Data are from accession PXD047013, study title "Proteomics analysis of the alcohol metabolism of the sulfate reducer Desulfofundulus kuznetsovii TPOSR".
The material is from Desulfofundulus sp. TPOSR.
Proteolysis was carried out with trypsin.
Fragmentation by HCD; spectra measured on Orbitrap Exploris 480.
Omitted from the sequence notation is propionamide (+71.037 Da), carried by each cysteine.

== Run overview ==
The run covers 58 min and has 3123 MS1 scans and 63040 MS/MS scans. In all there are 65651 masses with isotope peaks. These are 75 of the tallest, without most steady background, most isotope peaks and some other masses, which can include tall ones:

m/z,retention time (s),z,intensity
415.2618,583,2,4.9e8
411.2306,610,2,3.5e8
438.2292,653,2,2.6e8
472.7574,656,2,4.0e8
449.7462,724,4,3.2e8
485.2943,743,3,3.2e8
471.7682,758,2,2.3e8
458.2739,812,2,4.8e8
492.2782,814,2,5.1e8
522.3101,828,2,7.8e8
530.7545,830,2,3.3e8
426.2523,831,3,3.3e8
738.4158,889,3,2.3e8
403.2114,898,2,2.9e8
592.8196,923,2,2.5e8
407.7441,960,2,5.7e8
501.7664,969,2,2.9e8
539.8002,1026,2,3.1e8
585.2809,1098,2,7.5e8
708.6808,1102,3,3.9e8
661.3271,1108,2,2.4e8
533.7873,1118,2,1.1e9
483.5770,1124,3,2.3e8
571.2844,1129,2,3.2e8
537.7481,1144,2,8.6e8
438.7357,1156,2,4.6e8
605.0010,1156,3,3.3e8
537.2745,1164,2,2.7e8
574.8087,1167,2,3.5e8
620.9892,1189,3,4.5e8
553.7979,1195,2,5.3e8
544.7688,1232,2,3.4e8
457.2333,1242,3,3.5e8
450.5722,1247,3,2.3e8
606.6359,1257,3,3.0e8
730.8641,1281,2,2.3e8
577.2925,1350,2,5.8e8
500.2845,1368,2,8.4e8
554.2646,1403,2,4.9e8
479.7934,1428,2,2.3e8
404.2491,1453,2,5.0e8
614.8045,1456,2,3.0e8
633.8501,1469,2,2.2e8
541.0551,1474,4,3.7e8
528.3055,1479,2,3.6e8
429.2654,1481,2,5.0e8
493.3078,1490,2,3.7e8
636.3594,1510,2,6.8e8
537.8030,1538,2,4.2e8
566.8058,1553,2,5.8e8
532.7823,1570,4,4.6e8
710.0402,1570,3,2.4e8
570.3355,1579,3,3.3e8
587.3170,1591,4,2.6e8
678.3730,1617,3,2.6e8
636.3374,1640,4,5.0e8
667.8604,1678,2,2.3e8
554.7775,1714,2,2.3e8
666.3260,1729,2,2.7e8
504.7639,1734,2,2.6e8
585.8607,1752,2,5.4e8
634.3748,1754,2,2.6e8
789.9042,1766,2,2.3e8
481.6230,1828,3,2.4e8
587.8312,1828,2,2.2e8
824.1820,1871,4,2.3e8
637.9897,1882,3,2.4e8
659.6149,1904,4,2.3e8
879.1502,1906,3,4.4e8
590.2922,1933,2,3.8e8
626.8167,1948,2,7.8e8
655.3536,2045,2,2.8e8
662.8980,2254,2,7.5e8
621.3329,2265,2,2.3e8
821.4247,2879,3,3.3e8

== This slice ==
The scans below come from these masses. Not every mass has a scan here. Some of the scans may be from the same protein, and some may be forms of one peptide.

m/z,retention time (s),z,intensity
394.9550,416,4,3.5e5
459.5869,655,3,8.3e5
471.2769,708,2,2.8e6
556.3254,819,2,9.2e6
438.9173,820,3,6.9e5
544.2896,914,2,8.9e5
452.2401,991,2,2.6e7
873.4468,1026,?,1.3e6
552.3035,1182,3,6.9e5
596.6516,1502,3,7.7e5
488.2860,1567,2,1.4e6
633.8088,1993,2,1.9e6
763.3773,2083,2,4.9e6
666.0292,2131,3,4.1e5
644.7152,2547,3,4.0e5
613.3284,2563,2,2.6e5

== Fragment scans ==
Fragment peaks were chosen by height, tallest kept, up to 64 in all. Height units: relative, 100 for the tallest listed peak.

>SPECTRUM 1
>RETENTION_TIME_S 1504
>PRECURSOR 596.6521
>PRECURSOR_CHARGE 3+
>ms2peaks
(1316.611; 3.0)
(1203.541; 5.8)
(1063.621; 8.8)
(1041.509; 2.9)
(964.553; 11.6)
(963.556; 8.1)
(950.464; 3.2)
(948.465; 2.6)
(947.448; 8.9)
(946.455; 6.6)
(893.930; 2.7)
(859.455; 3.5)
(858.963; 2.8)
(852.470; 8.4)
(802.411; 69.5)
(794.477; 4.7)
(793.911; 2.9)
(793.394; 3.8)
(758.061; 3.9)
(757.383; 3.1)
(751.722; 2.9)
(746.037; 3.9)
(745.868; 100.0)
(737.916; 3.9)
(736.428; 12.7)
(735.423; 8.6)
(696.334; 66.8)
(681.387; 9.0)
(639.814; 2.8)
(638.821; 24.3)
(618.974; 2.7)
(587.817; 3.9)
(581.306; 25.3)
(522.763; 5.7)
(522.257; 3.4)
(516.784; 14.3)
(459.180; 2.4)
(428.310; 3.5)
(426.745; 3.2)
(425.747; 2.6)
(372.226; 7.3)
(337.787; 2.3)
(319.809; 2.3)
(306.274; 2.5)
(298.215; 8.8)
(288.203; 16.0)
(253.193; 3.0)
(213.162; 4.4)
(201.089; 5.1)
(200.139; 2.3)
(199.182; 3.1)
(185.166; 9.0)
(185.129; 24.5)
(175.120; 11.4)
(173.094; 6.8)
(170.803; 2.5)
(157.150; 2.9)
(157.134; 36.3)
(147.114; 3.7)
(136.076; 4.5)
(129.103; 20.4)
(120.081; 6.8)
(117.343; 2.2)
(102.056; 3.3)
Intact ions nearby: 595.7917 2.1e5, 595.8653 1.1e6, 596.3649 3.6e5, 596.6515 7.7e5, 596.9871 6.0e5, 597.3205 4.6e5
Explained peaks:
y1 +R: 175.12
y2 +L: 288.20
y8^2+: 516.78
y9^2+ +E: 581.31
y10^2+ +D: 638.82
y11^2+ +D: 696.33
y12^2+ +V: 745.87
y13^2+ +I: 802.41
b2 +AL: 185.13
b3 +I: 298.22
y7-17: 852.47
a2: 157.13
IV-28 internal: 185.17
IV internal: 213.16
Imm-E: 102.06
Imm-Y: 136.08
ID: ALIVDDEYPARQELR
Conf.: 99%
Also possible: none in contention
Source protein: Stage 0 sporulation protein A homolog (GFC01_11610, A0A6N7ITK7, Desulfofundulus thermobenzoicus)

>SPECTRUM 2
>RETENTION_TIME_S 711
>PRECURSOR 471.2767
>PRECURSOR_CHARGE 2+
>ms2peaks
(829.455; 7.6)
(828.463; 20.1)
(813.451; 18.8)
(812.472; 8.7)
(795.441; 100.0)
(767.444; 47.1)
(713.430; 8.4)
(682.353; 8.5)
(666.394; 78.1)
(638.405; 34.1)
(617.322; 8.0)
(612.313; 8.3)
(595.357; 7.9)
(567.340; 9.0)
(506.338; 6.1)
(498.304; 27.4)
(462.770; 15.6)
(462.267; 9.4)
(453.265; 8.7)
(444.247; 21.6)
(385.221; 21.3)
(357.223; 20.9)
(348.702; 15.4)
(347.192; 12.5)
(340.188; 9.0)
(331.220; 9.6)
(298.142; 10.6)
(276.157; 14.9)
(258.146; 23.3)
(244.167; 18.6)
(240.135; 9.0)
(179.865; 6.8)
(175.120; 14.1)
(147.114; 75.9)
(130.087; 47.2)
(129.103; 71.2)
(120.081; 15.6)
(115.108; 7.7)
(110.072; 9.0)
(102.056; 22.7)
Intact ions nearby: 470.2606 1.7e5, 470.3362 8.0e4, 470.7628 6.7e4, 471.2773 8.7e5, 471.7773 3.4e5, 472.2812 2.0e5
Explained peaks:
y1 +K: 147.11
y2 +E: 276.16
y3 +A: 347.19
y4 +P: 444.25
y6 +RI: 713.43
y6^2+: 357.22
y7 +D: 828.46
b3 +IDR: 385.22
b4 +I: 498.30
b5 +P: 595.36
b6 +A: 666.39
b7 +E: 795.44
y1-18: 129.10
y1-17: 130.09
y2-18: 258.15
y6-17^2+: 348.70
a6: 638.41
a7: 767.44
prec-18^2+: 462.27
PAE internal: 298.14
Imm-E: 102.06
ID: IDRIPAEK
Conf.: 99%
Also possible: none in contention
Source protein: Stage 0 sporulation protein A homolog (GFC01_11610, A0A6N7ITK7, Desulfofundulus thermobenzoicus)

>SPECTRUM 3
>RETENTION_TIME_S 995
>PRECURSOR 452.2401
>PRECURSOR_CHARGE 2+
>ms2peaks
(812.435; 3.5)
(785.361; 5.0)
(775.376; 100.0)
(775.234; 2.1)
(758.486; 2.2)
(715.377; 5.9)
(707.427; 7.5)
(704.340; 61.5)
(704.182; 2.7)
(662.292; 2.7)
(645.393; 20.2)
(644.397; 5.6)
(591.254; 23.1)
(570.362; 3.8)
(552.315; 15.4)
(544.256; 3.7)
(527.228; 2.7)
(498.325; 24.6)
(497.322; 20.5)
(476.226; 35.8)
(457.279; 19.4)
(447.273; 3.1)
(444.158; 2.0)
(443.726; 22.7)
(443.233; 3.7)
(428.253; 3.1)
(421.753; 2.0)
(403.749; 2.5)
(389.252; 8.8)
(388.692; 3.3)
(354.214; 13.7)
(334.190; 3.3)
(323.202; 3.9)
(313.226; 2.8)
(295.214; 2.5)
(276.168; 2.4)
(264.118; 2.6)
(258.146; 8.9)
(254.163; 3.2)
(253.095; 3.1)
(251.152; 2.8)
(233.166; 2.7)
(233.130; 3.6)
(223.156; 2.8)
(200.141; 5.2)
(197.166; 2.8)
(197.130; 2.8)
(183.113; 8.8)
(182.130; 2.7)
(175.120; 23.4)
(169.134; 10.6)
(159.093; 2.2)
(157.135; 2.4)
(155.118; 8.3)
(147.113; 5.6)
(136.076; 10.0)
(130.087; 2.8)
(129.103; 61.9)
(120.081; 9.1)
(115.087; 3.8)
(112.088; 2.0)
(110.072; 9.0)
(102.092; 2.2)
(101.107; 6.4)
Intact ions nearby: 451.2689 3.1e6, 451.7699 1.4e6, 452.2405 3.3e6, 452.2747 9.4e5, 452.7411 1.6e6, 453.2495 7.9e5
Explained peaks:
y1 +R: 175.12
y3 +WD: 476.23
y4 +D: 591.25
y5 +L: 704.34
y6 +A: 775.38
b2 +KA: 200.14
b3 +L: 313.23
b4 +D: 428.25
b2-18: 182.13
b2-17: 183.11
b3-18: 295.21
a1: 101.11
prec-18^2+: 443.23
prec-17^2+: 443.73
Imm-R-17: 112.09
Imm-W: 159.09
ID: KALDWDR
Conf.: 99%
Also possible: none in contention
Source protein: Phosphomethylpyrimidine synthase (SAMN02745219_03344, A0A1M6M6L5, Desulfofundulus thermosubterraneus)

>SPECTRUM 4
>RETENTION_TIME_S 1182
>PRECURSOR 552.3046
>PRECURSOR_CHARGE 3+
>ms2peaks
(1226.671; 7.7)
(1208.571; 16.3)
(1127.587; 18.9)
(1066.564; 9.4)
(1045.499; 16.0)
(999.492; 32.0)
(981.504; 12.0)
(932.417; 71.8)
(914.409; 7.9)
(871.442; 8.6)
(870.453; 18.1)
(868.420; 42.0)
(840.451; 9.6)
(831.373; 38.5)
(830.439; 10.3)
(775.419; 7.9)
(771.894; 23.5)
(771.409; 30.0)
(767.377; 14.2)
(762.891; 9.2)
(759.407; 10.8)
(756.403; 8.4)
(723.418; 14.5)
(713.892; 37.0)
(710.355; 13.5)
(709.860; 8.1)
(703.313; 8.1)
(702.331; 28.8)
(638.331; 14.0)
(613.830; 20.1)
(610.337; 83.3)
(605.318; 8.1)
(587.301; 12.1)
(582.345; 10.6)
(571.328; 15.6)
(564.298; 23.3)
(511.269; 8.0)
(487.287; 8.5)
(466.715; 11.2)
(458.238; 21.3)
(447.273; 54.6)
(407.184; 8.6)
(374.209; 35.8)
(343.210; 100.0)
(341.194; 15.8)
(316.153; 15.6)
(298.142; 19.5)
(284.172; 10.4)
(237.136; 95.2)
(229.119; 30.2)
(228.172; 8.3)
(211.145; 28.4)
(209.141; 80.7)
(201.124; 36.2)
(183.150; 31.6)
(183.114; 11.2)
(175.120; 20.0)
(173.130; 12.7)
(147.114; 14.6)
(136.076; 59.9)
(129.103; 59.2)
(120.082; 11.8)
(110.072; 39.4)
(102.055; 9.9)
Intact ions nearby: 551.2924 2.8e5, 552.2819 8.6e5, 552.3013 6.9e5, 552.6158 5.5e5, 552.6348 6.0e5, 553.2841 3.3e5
Explained peaks:
y1 +R: 175.12
y3 +PA: 343.21
y4 +D: 458.24
y5 +I: 571.33
y7 +GQ: 756.40
y8 +N: 870.45
y9 +E: 999.49
y10 +K: 1127.59
y10^2+: 564.30
y11 +V: 1226.67
y11^2+: 613.83
y13^2+ +SI: 713.89
y14^2+ +D: 771.41
b2 +ID: 229.12
b3 +S: 316.15
y6-18^2+: 341.19
y11-17^2+: 605.32
y14-17^2+: 762.89
b3-18: 298.14
b10-18: 1066.56
a2: 201.12
Imm-E: 102.06
ID: IDSIVKENGQIDPAR
Conf.: 90%
Also possible: none in contention
Source protein: 3'-5' exoribonuclease (SAMN02745219_00392, A0A1M6BCS3, Desulfofundulus thermosubterraneus)
Likely co-fragmented peptide: HVPIYITEDM[Oxidation]VGHK (3+, m/z 552.28): y1 147.11, b2 237.14, y2 284.17, b4 447.27, y5 587.30, b5 610.34, y6 702.33, b6 723.42, y7 831.37, y8 932.42, y9 1045.50, y10 1208.57

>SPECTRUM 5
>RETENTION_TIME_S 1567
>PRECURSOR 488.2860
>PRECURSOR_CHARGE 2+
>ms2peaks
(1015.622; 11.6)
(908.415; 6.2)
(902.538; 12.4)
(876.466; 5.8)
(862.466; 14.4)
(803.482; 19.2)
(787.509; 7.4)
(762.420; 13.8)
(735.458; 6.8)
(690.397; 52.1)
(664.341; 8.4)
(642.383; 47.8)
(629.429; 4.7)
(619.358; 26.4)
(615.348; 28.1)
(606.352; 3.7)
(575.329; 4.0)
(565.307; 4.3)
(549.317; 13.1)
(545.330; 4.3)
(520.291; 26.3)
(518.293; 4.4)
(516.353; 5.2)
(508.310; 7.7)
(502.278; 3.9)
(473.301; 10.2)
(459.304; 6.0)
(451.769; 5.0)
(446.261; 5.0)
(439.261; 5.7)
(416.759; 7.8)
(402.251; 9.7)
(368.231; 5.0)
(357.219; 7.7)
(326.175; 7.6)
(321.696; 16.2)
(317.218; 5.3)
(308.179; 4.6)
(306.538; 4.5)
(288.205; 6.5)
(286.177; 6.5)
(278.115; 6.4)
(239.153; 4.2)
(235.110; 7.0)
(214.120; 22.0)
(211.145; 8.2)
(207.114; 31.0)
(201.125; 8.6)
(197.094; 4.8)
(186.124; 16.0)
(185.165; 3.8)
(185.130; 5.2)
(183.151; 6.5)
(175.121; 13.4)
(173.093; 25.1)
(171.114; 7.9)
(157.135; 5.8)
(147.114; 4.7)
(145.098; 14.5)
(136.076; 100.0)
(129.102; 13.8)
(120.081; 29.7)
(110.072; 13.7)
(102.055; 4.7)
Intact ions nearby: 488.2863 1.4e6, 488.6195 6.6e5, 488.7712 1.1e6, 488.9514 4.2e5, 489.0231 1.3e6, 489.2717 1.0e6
Explained peaks:
y1 +R: 175.12
y4 +FTP: 520.29
y5 +V: 619.36
y6 +A: 690.40
y7 +I: 803.48
y7^2+: 402.25
b2 +TA: 173.09
b3 +I: 286.18
b4 +A: 357.22
y4-18: 502.28
a2: 145.10
Imm-F: 120.08
ID: TAIAVFTPR
Conf.: 98%
Also possible: none in contention
Source protein: Predicted nucleic acid-binding protein, contains PIN domain (SAMN02745219_00747, A0A1M6CTL8, Desulfofundulus thermosubterraneus)
Likely co-fragmented peptide: HKVEKLPIVDEDFNLR (4+, m/z 488.77): y2 288.21, y4 549.32, y5 664.34, b6 735.46, y7 908.42

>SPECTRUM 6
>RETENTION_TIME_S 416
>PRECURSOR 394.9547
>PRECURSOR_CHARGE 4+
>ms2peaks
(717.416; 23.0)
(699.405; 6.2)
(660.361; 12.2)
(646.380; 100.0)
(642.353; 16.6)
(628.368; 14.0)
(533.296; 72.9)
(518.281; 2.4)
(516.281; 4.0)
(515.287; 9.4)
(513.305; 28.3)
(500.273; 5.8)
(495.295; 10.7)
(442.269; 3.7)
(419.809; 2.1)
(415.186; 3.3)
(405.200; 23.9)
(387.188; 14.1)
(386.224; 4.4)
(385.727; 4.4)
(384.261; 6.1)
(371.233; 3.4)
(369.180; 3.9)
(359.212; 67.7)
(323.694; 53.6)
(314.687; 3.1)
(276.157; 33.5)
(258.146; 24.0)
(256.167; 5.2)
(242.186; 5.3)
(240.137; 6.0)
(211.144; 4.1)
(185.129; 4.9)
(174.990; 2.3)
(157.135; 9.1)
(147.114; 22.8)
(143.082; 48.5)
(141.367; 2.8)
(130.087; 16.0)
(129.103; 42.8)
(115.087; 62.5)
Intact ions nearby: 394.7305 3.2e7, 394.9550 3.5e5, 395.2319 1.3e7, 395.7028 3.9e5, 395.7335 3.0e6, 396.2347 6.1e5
Explained peaks:
y1 +K: 147.11
y2 +E: 276.16
y5 +ELK: 646.38
y5^2+: 323.69
y6 +A: 717.42
y6^2+: 359.21
y1-18: 129.10
y1-17: 130.09
y2-18: 258.15
y5-18: 628.37
y5-18^2+: 314.69
y6-18: 699.41
LK internal: 242.19
ELK internal: 371.23
AELK internal: 442.27
ELKE internal: 500.27
ID: GEM[Oxidation]AVTGTPAELKEK
Conf.: 75%
Also possible: anything else, probability 25%
Source protein: ATP-binding cassette domain-containing protein (GFC01_06905, A0A6N7IR37, Desulfofundulus thermobenzoicus), if the peptide is right

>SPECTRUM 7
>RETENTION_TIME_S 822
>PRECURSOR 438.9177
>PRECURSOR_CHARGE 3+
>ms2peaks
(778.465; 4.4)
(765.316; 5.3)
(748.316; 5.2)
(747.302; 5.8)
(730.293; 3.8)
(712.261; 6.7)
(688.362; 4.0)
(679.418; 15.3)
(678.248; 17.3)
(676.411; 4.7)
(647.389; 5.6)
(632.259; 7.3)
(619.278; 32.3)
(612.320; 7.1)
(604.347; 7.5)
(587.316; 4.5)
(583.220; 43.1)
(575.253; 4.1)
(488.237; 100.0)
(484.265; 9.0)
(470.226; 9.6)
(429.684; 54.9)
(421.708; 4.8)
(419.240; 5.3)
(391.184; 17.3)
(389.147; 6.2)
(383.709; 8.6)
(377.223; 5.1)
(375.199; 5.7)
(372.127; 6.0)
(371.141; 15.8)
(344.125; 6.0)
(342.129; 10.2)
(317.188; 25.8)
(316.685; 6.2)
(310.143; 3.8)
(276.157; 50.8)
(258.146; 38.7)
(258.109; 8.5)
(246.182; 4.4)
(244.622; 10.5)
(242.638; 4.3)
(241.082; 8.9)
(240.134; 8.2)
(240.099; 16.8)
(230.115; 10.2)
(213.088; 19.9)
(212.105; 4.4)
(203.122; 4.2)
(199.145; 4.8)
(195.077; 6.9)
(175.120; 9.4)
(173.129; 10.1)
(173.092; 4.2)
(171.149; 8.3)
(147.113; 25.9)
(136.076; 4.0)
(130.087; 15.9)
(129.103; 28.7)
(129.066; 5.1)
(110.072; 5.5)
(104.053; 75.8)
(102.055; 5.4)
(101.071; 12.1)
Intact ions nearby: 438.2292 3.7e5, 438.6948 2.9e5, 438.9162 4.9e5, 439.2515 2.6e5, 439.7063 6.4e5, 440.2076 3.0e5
Explained peaks:
y1 +K: 147.11
y2 +V: 246.18
y3 +M: 377.22
y5 +QV: 604.35
b4: 484.27
b4^2+: 242.64
b5 +Q: 612.32
y1-18: 129.10
y1-17: 130.09
Imm-Q: 101.07
Imm-M: 104.05
ID: ARQQQVQVMVK
Conf.: 99%
Also possible: none in contention
Source protein: Phosphomethylpyrimidine synthase (SAMN02745219_03344, A0A1M6M6L5, Desulfofundulus thermosubterraneus)

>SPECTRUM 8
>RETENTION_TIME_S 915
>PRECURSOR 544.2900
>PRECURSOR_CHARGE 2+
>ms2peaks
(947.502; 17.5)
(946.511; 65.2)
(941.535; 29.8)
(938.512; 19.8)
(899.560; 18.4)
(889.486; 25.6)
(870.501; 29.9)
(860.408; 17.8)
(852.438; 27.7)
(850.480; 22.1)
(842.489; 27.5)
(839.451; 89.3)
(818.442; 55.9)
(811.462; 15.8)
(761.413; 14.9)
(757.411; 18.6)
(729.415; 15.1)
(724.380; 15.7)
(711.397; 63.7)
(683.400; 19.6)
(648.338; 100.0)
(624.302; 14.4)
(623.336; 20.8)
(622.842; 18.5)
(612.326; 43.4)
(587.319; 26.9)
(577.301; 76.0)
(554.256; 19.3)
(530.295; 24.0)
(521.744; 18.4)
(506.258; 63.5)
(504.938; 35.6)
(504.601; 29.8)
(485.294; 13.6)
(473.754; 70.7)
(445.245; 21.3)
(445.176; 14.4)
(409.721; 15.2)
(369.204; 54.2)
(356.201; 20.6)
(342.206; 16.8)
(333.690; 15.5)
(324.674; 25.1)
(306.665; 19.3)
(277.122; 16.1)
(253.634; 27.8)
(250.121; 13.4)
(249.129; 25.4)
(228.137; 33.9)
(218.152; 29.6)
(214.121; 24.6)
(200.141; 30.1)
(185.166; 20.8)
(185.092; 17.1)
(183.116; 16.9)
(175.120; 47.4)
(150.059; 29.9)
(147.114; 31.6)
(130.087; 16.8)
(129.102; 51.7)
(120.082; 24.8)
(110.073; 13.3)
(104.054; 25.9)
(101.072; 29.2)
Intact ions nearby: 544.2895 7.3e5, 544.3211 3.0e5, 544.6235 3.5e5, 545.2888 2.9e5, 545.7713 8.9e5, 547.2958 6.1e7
Explained peaks:
y1 +M: 150.06
y2 +V: 249.13
b3 +ARQ: 356.20
b5 +QQ: 612.33
b5^2+: 306.67
b6 +V: 711.40
b7 +Q: 839.45
b8 +V: 938.51
a6: 683.40
a7: 811.46
Imm-Q: 101.07
Imm-M: 104.05
ID: ARQQQVQVM
Conf.: 95%
Also possible: none in contention
Source protein: Phosphomethylpyrimidine synthase (SAMN02745219_03344, A0A1M6M6L5, Desulfofundulus thermosubterraneus)

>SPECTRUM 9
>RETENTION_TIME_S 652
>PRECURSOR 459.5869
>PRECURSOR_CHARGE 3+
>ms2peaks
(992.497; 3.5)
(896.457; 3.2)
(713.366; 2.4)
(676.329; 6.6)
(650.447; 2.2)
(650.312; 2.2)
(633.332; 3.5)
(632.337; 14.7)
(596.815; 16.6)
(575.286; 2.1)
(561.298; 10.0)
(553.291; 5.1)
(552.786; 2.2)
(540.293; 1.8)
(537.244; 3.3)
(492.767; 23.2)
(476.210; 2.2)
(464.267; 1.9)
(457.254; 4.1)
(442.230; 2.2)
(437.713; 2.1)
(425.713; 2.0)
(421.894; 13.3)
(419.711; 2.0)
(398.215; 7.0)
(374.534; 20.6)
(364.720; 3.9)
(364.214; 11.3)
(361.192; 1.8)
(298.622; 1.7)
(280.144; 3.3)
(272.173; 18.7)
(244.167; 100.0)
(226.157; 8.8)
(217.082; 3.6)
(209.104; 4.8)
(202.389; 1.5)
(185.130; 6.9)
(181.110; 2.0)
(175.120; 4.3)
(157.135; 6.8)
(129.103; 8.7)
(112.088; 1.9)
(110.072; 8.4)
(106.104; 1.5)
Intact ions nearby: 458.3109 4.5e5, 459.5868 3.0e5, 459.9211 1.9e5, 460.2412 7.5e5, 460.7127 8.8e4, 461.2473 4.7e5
Explained peaks:
y1 +R: 175.12
y2 +P: 272.17
y6^2+: 364.21
y8^2+ +AD: 457.25
y9^2+ +A: 492.77
y10^2+ +H: 561.30
y10^3+: 374.53
y11^2+ +A: 596.82
y11^3+: 398.22
y12^2+ +A: 632.34
y12^3+: 421.89
b2 +IA: 185.13
b5 +AHA: 464.27
b11^2+: 553.29
y4-17: 540.29
y8-17: 896.46
y10-17^2+: 552.79
a2: 157.14
AAH internal: 280.14
Imm-H: 110.07
Imm-R-17: 112.09
ID: IAAHAADVAREPR
Conf.: 99%
Also possible: none in contention
Source protein: Phosphomethylpyrimidine synthase (SAMN02745219_03344, A0A1M6M6L5, Desulfofundulus thermosubterraneus)

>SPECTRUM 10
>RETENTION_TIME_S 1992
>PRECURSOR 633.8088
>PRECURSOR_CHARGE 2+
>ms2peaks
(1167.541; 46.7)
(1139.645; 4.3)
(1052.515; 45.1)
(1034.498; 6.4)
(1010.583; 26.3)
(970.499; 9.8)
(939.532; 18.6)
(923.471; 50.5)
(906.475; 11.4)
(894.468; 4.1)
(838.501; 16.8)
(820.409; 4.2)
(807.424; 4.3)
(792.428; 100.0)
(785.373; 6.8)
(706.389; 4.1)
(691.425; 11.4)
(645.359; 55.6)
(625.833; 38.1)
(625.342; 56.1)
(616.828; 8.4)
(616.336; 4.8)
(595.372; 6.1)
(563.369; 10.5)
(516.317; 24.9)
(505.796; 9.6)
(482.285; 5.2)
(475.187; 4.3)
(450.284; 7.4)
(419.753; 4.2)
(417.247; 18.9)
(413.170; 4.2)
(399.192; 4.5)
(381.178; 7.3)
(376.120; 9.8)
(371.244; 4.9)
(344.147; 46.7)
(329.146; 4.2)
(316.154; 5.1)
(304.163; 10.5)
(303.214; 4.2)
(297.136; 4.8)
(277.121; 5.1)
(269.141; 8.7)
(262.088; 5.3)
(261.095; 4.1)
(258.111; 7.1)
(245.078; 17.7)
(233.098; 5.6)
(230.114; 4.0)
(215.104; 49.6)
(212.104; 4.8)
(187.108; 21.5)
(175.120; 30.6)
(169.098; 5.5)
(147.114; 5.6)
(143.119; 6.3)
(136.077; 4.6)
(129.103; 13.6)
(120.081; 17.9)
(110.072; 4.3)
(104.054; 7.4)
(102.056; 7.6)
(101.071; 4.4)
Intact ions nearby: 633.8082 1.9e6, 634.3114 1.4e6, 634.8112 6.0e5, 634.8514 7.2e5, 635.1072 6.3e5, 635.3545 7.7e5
Explained peaks:
y1 +R: 175.12
y2 +E: 304.16
y3 +I: 417.25
y4 +V: 516.32
y5 +E: 645.36
y6 +F: 792.43
y7 +M: 923.47
y8 +E: 1052.52
y9 +D: 1167.54
b2 +VD: 215.10
b3 +E: 344.15
b4 +M: 475.19
y8-18: 1034.50
a2: 187.11
a3: 316.15
DE internal: 245.08
FE internal: 277.12
DEM internal: 376.12
Imm-E: 102.06
Imm-M: 104.05
Imm-F: 120.08
ID: VDEMFEVIER
Conf.: 99%
Also possible: none in contention
Source protein: Phosphomethylpyrimidine synthase (SAMN02745219_03344, A0A1M6M6L5, Desulfofundulus thermosubterraneus)

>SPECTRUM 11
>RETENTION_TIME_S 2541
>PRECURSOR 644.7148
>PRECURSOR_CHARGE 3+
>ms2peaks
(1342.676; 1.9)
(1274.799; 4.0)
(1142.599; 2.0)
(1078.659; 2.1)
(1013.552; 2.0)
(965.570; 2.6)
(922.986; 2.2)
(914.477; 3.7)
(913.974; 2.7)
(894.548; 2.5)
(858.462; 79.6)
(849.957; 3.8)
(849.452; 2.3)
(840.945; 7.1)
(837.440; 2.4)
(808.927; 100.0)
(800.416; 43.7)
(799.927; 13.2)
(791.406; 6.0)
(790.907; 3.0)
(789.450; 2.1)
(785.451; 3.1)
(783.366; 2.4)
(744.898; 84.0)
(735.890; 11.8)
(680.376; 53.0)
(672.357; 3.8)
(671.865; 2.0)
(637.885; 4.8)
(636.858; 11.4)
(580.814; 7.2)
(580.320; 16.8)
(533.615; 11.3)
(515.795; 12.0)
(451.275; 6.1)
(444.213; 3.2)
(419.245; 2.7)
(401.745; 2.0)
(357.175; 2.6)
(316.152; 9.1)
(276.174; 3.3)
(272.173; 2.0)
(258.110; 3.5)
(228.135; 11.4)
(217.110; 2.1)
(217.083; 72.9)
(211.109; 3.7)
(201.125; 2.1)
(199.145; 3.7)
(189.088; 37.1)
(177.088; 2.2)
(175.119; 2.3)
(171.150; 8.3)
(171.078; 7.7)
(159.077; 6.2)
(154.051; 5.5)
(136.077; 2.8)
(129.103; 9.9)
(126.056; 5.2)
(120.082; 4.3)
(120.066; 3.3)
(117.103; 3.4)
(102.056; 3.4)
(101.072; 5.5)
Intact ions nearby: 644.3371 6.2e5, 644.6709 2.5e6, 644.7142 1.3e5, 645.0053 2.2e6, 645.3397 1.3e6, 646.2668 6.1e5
Explained peaks:
y8: 894.55
y9 +A: 965.57
y10 +L: 1078.66
y12 +PV: 1274.80
y12^2+: 637.89
y15^2+ +ESS: 789.45
b2 +VV: 199.15
y1-18: 129.10
a2: 171.15
Imm-E: 102.06
ID: VVGVESSPVLAVLVEHGLK
Conf.: 90%
Also possible: none in contention
Source protein: Putative SAM-dependent methyltransferase (SAMN02745219_00447, A0A1M6BN23, Desulfofundulus thermosubterraneus)

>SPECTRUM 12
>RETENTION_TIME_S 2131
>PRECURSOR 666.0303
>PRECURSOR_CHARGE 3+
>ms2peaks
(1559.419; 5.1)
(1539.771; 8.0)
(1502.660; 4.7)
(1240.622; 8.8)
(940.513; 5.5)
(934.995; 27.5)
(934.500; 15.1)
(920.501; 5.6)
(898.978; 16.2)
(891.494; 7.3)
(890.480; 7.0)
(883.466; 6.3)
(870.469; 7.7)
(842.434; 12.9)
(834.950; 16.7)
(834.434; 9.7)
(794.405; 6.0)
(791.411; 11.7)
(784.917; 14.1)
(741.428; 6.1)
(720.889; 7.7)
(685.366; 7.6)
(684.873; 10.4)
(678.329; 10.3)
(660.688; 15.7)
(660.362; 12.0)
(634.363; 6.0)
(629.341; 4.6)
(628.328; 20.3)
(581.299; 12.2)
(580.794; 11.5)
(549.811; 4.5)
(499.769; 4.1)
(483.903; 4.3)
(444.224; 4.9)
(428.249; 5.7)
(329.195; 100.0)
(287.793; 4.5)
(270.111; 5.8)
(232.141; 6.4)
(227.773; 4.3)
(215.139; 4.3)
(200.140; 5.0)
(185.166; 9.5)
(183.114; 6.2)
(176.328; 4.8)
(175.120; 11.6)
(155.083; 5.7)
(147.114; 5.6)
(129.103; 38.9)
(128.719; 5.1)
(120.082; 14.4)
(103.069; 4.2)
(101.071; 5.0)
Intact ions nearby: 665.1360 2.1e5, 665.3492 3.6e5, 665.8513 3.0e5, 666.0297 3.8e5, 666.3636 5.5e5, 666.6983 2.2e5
Against scan 3, this peptide measures about 1092.60 Da heavier. Shared peaks include that scan's b2, b4 and y1.
Explained peaks:
y1 +R: 175.12
y2 +G: 232.14
y3 +P: 329.20
y4 +D: 444.22
y7 +LAL: 741.43
y8 +E: 870.47
y11^2+ +RQI: 634.36
y13^2+ +WD: 784.92
y14^2+ +D: 842.43
y15^2+ +L: 898.98
y16^2+ +A: 934.50
b2 +KA: 200.14
b4 +LD: 428.25
b10^2+: 628.33
b11^2+ +L: 684.87
b14^2+ +ALD: 834.43
b2-17: 183.11
prec-17^3+: 660.36
PG internal: 155.08
DPG internal: 270.11
Imm-Q: 101.07
y16^2+ iso1: 935.00
ID: KALDWDRQIELALDPGR
Conf.: 99%
Also possible: none in contention
Source protein: Phosphomethylpyrimidine synthase (SAMN02745219_03344, A0A1M6M6L5, Desulfofundulus thermosubterraneus)

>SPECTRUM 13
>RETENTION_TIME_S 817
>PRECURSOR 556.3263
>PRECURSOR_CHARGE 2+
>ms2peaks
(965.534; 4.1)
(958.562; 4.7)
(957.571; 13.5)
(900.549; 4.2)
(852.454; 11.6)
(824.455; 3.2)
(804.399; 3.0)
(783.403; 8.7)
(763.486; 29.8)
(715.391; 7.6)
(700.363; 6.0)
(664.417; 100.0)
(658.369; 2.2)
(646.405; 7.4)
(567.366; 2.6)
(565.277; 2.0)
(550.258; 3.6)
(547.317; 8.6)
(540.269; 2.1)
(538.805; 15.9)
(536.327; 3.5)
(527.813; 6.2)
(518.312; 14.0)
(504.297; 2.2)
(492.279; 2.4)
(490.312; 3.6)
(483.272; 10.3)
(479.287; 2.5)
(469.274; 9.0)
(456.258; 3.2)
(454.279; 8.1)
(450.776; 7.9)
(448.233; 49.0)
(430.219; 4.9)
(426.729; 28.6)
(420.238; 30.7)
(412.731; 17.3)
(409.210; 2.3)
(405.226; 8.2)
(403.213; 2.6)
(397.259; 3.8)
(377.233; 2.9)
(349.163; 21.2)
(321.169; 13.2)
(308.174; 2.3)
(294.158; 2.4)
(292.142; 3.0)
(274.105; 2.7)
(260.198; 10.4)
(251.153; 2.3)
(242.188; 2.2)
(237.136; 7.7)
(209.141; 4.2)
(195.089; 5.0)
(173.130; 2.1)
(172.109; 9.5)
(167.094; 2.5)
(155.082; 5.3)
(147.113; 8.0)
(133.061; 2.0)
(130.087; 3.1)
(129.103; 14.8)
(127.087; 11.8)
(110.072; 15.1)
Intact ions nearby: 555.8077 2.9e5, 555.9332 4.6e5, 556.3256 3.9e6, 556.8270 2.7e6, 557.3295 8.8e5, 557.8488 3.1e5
Explained peaks:
y1 +K: 147.11
y2 +L: 260.20
y3 +H: 397.26
y4 +G: 454.28
y5 +L: 567.37
y6 +P: 664.42
y7 +V: 763.49
y8 +H: 900.55
y8^2+: 450.78
y9 +G: 957.57
y9^2+: 479.29
y10^2+ +P: 527.81
b2 +GP: 155.08
b4 +GH: 349.16
b5 +V: 448.23
b7 +PL: 658.37
b8 +G: 715.39
b9 +H: 852.45
b9^2+: 426.73
b10 +L: 965.53
b10^2+: 483.27
y1-18: 129.10
y1-17: 130.09
y2-18: 242.19
b5-18: 430.22
a2: 127.09
a4: 321.17
a5: 420.24
a9: 824.46
prec-18^2+: 547.32
GH-28 internal: 167.09
GH internal: 195.09
HV-28 internal: 209.14
HV internal: 237.14
HL internal: 251.15
PGH internal: 292.14
GHV internal: 294.16
LGH internal: 308.17
PLGH internal: 405.23
PLGHL internal: 518.31
Imm-H: 110.07
ID: GPGHVPLGHLK
Conf.: 99%
Also possible: none in contention
Source protein: Phosphomethylpyrimidine synthase (SAMN02745219_03344, A0A1M6M6L5, Desulfofundulus thermosubterraneus)

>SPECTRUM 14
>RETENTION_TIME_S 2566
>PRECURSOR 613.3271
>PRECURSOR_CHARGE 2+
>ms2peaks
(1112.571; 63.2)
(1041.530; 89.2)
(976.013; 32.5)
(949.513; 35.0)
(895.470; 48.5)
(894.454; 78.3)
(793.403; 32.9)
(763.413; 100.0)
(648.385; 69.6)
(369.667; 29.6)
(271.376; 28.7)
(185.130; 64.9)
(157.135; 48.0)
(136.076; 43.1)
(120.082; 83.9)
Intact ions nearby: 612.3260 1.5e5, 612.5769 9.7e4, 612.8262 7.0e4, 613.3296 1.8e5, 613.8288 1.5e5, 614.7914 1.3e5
Explained peaks:
y6: 648.39
y7 +D: 763.41
y8 +M: 894.45
y9 +F: 1041.53
y10 +A: 1112.57
b2 +IA: 185.13
a2: 157.14
Imm-F: 120.08
ID: IAFMDFGIVGR
Conf.: 99%
Also possible: none in contention
Source protein: Ubiquinone biosynthesis protein (SAMN02745219_03395, A0A1M6MC63, Desulfofundulus thermosubterraneus)

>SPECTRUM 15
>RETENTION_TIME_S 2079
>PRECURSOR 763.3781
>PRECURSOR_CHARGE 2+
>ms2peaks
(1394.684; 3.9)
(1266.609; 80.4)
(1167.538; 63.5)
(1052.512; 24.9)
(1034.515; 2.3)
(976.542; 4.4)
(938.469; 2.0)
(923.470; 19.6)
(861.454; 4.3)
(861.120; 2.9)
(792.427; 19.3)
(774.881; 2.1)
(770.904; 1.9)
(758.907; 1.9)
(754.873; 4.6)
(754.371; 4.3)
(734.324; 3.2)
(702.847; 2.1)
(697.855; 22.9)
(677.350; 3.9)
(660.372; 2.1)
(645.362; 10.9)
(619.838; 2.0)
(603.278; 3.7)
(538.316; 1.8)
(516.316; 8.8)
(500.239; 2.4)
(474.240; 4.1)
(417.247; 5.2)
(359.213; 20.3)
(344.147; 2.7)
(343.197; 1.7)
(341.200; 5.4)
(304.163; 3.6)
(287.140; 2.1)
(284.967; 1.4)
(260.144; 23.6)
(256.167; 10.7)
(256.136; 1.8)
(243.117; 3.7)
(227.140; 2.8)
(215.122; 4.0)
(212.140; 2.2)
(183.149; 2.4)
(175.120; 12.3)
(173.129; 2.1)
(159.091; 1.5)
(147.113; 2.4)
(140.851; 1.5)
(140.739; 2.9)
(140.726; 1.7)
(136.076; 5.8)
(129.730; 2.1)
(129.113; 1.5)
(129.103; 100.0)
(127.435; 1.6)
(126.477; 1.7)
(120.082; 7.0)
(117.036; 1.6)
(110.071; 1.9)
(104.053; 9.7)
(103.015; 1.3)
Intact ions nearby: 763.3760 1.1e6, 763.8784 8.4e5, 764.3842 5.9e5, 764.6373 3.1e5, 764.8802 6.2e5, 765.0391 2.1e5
Compared with scan 10, the neutral mass is about 259.14 Da heavier. Shared peaks include scan 10's y2, y3, y4, y5, y6, y7, y8 and y9. Shifted by that mass: scan 10's b2 to 474.24 (b4 here), b3 to 603.28 (b5 here), b4 to 734.32 (b6 here).
Explained peaks:
y1 +R: 175.12
y2 +E: 304.16
y3 +I: 417.25
y4 +V: 516.32
y5 +E: 645.36
y6 +F: 792.43
y7 +M: 923.47
y8 +E: 1052.51
y9 +D: 1167.54
y10 +V: 1266.61
y11^2+ +K: 697.86
b2 +MK: 260.14
b3 +V: 359.21
b4 +D: 474.24
b5 +E: 603.28
b6 +M: 734.32
y2-17: 287.14
b2-17: 243.12
b3-18: 341.20
prec-18^2+: 754.37
KVD internal: 343.20
VDE internal: 344.15
Imm-M: 104.05
Imm-F: 120.08
Imm-R: 129.11
prec-18^2+ iso1: 754.87
ID: MKVDEMFEVIER
Conf.: 99%
Also possible: none in contention
Source protein: Phosphomethylpyrimidine synthase (SAMN02745219_03344, A0A1M6M6L5, Desulfofundulus thermosubterraneus)

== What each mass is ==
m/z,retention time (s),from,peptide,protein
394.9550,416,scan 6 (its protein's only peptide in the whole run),GEM[Oxidation]AVTGTPAELKEK (uncertain),"ATP-binding cassette domain-containing protein (A0A6N7IR37), if the peptide is right (rests on one peptide)"
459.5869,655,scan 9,IAAHAADVAREPR,Phosphomethylpyrimidine synthase (A0A1M6M6L5)
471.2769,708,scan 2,IDRIPAEK,Stage 0 sporulation protein A homolog (A0A6N7ITK7)
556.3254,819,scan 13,GPGHVPLGHLK,Phosphomethylpyrimidine synthase (A0A1M6M6L5)
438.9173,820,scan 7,ARQQQVQVMVK,Phosphomethylpyrimidine synthase (A0A1M6M6L5)
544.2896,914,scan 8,ARQQQVQVM,Phosphomethylpyrimidine synthase (A0A1M6M6L5)
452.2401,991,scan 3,KALDWDR,Phosphomethylpyrimidine synthase (A0A1M6M6L5)
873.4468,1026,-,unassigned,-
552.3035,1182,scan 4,IDSIVKENGQIDPAR,3'-5' exoribonuclease (A0A1M6BCS3)
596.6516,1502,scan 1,ALIVDDEYPARQELR,Stage 0 sporulation protein A homolog (A0A6N7ITK7)
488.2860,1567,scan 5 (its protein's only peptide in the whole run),TAIAVFTPR,"Predicted nucleic acid-binding protein, contains PIN domain (A0A1M6CTL8) (rests on one peptide)"
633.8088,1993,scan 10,VDEMFEVIER,Phosphomethylpyrimidine synthase (A0A1M6M6L5)
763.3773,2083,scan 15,MKVDEMFEVIER,Phosphomethylpyrimidine synthase (A0A1M6M6L5)
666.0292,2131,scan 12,KALDWDRQIELALDPGR,Phosphomethylpyrimidine synthase (A0A1M6M6L5)
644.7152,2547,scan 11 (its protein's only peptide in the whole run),VVGVESSPVLAVLVEHGLK,Putative SAM-dependent methyltransferase (A0A1M6BN23) (rests on one peptide)
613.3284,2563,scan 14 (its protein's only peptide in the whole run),IAFMDFGIVGR,Ubiquinone biosynthesis protein (A0A1M6MC63) (rests on one peptide)

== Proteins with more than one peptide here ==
- Scans 1 and 2: 2 peptides of Stage 0 sporulation protein A homolog (GFC01_11610, A0A6N7ITK7, Desulfofundulus thermobenzoicus). These scans cover residues 5-19 and 151-158 of its 260 residues.
- Scans 3, 7, 8, 9, 10, 12, 13 and 15: 8 peptides of Phosphomethylpyrimidine synthase (SAMN02745219_03344, A0A1M6M6L5, Desulfofundulus thermosubterraneus). These scans cover residues 141-152, 256-277, 352-364 and 377-393 of its 432 residues.